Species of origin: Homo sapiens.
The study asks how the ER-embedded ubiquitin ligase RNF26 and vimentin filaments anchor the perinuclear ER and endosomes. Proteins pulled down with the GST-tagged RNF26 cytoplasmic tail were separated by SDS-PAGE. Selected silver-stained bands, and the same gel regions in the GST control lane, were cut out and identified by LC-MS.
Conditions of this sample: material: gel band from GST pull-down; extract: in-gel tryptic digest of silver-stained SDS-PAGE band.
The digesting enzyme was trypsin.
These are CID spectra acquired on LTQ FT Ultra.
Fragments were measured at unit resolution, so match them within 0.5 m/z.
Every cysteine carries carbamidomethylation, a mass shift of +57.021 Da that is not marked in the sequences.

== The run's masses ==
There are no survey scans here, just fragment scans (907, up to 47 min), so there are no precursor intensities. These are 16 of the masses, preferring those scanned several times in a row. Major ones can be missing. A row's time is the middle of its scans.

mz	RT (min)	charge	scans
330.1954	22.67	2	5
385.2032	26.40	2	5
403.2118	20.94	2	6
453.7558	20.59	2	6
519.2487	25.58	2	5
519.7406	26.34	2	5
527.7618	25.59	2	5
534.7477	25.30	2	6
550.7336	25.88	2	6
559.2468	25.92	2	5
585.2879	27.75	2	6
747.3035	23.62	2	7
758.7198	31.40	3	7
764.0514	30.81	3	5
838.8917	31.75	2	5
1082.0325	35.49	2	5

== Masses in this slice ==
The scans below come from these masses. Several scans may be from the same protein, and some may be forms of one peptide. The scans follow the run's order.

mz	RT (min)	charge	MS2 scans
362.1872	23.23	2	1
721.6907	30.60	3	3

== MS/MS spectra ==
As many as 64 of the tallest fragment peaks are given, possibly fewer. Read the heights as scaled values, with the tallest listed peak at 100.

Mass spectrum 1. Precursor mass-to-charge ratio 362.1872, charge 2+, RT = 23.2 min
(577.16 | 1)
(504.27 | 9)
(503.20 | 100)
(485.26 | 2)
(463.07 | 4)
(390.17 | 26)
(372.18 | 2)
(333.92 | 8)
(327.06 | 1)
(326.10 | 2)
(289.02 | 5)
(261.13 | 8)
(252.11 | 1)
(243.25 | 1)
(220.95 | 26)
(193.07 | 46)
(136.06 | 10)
Rank 1: GYLEGGK
Match confidence: 98%
From: Serine protease 1 (PRSS1, P00760, Bos taurus), a common contaminant
Peaks accounted for:
immonium Y	136.06
a2+	193.07
b2+	220.95
y3+	261.13
b3+ or y6++	333.92
y4-H2O+	372.18
y4+	390.17
b4+	463.07
y5+	503.20
y5+ iso1	504.27
b6+	577.16

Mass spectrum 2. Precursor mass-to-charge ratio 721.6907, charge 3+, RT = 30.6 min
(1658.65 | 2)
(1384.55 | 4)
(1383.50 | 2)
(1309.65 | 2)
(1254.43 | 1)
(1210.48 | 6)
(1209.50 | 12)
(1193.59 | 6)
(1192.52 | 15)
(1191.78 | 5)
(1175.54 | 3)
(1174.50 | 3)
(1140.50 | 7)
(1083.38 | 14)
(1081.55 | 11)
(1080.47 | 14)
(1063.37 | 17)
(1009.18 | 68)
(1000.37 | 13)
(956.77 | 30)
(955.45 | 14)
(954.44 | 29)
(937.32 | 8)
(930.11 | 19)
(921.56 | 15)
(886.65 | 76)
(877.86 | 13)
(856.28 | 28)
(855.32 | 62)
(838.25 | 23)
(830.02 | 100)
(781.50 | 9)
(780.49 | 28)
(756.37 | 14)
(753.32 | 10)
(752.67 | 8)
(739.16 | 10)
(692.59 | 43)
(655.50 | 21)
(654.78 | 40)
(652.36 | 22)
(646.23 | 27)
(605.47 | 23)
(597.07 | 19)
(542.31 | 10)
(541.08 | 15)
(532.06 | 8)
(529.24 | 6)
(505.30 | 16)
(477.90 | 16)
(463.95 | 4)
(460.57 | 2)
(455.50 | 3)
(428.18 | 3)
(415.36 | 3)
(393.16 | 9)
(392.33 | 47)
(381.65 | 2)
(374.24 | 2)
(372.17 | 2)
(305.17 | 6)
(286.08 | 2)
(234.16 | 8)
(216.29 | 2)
Rank 1: LGEDNINVVEGNEQFISASK
Match confidence: 99%
From: Serine protease 1 (PRSS1, P00760, Bos taurus), a common contaminant
Peaks accounted for:
y2-H2O+	216.29
y2+	234.16
y3+	305.17
y4-H2O+	374.24
y4+	392.33
y4+ iso1	393.16
b4+	415.36
b8++	428.18
y8++	455.50
b9++	477.90
y5+	505.30
b5+	529.24
y10-H2O++	532.06
y10++	541.08
y11++	605.47
y6+	652.36
y12++	654.78
b13++	692.59
b7+ or b14++	756.37
y7+	780.49
y7+ iso1	781.50
b15++	830.02
b8+	855.32
b8+ iso1	856.28
b16++	886.65
b17++	930.11
b9-NH3+	937.32
b9+	954.44
b9+ iso1	955.45
b18-H2O++	956.77
b19++	1009.18
y10+	1080.47
y10+ iso1	1081.55
b10+	1083.38
b11+	1140.50
y11-NH3+	1192.52
y11-NH3+ iso1	1193.59
y11+	1209.50
y11+ iso1	1210.48
b12+	1254.43
b13+	1383.50
b15+	1658.65

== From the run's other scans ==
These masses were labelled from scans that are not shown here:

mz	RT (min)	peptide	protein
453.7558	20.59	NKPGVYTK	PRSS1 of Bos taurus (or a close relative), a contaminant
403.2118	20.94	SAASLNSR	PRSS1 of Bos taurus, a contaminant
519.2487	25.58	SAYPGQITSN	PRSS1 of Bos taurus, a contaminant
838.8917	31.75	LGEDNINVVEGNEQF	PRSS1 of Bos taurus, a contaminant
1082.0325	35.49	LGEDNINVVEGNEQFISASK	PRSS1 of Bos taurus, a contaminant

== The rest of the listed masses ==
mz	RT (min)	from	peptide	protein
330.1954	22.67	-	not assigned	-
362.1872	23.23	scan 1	GYLEGGK	PRSS1 of Bos taurus, a contaminant
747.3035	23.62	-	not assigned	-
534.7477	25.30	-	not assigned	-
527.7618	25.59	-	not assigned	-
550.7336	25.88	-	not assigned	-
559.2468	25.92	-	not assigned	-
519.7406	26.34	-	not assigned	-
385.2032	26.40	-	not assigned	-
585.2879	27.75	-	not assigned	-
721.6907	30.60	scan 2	LGEDNINVVEGNEQFISASK	PRSS1 of Bos taurus, a contaminant
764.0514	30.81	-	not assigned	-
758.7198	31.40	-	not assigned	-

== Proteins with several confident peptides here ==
- Scans 1 and 2: 2 peptides of Serine protease 1 (PRSS1, P00760, Bos taurus), a common contaminant. These scans cover residues 73-92 and 187-193 of its 246 residues.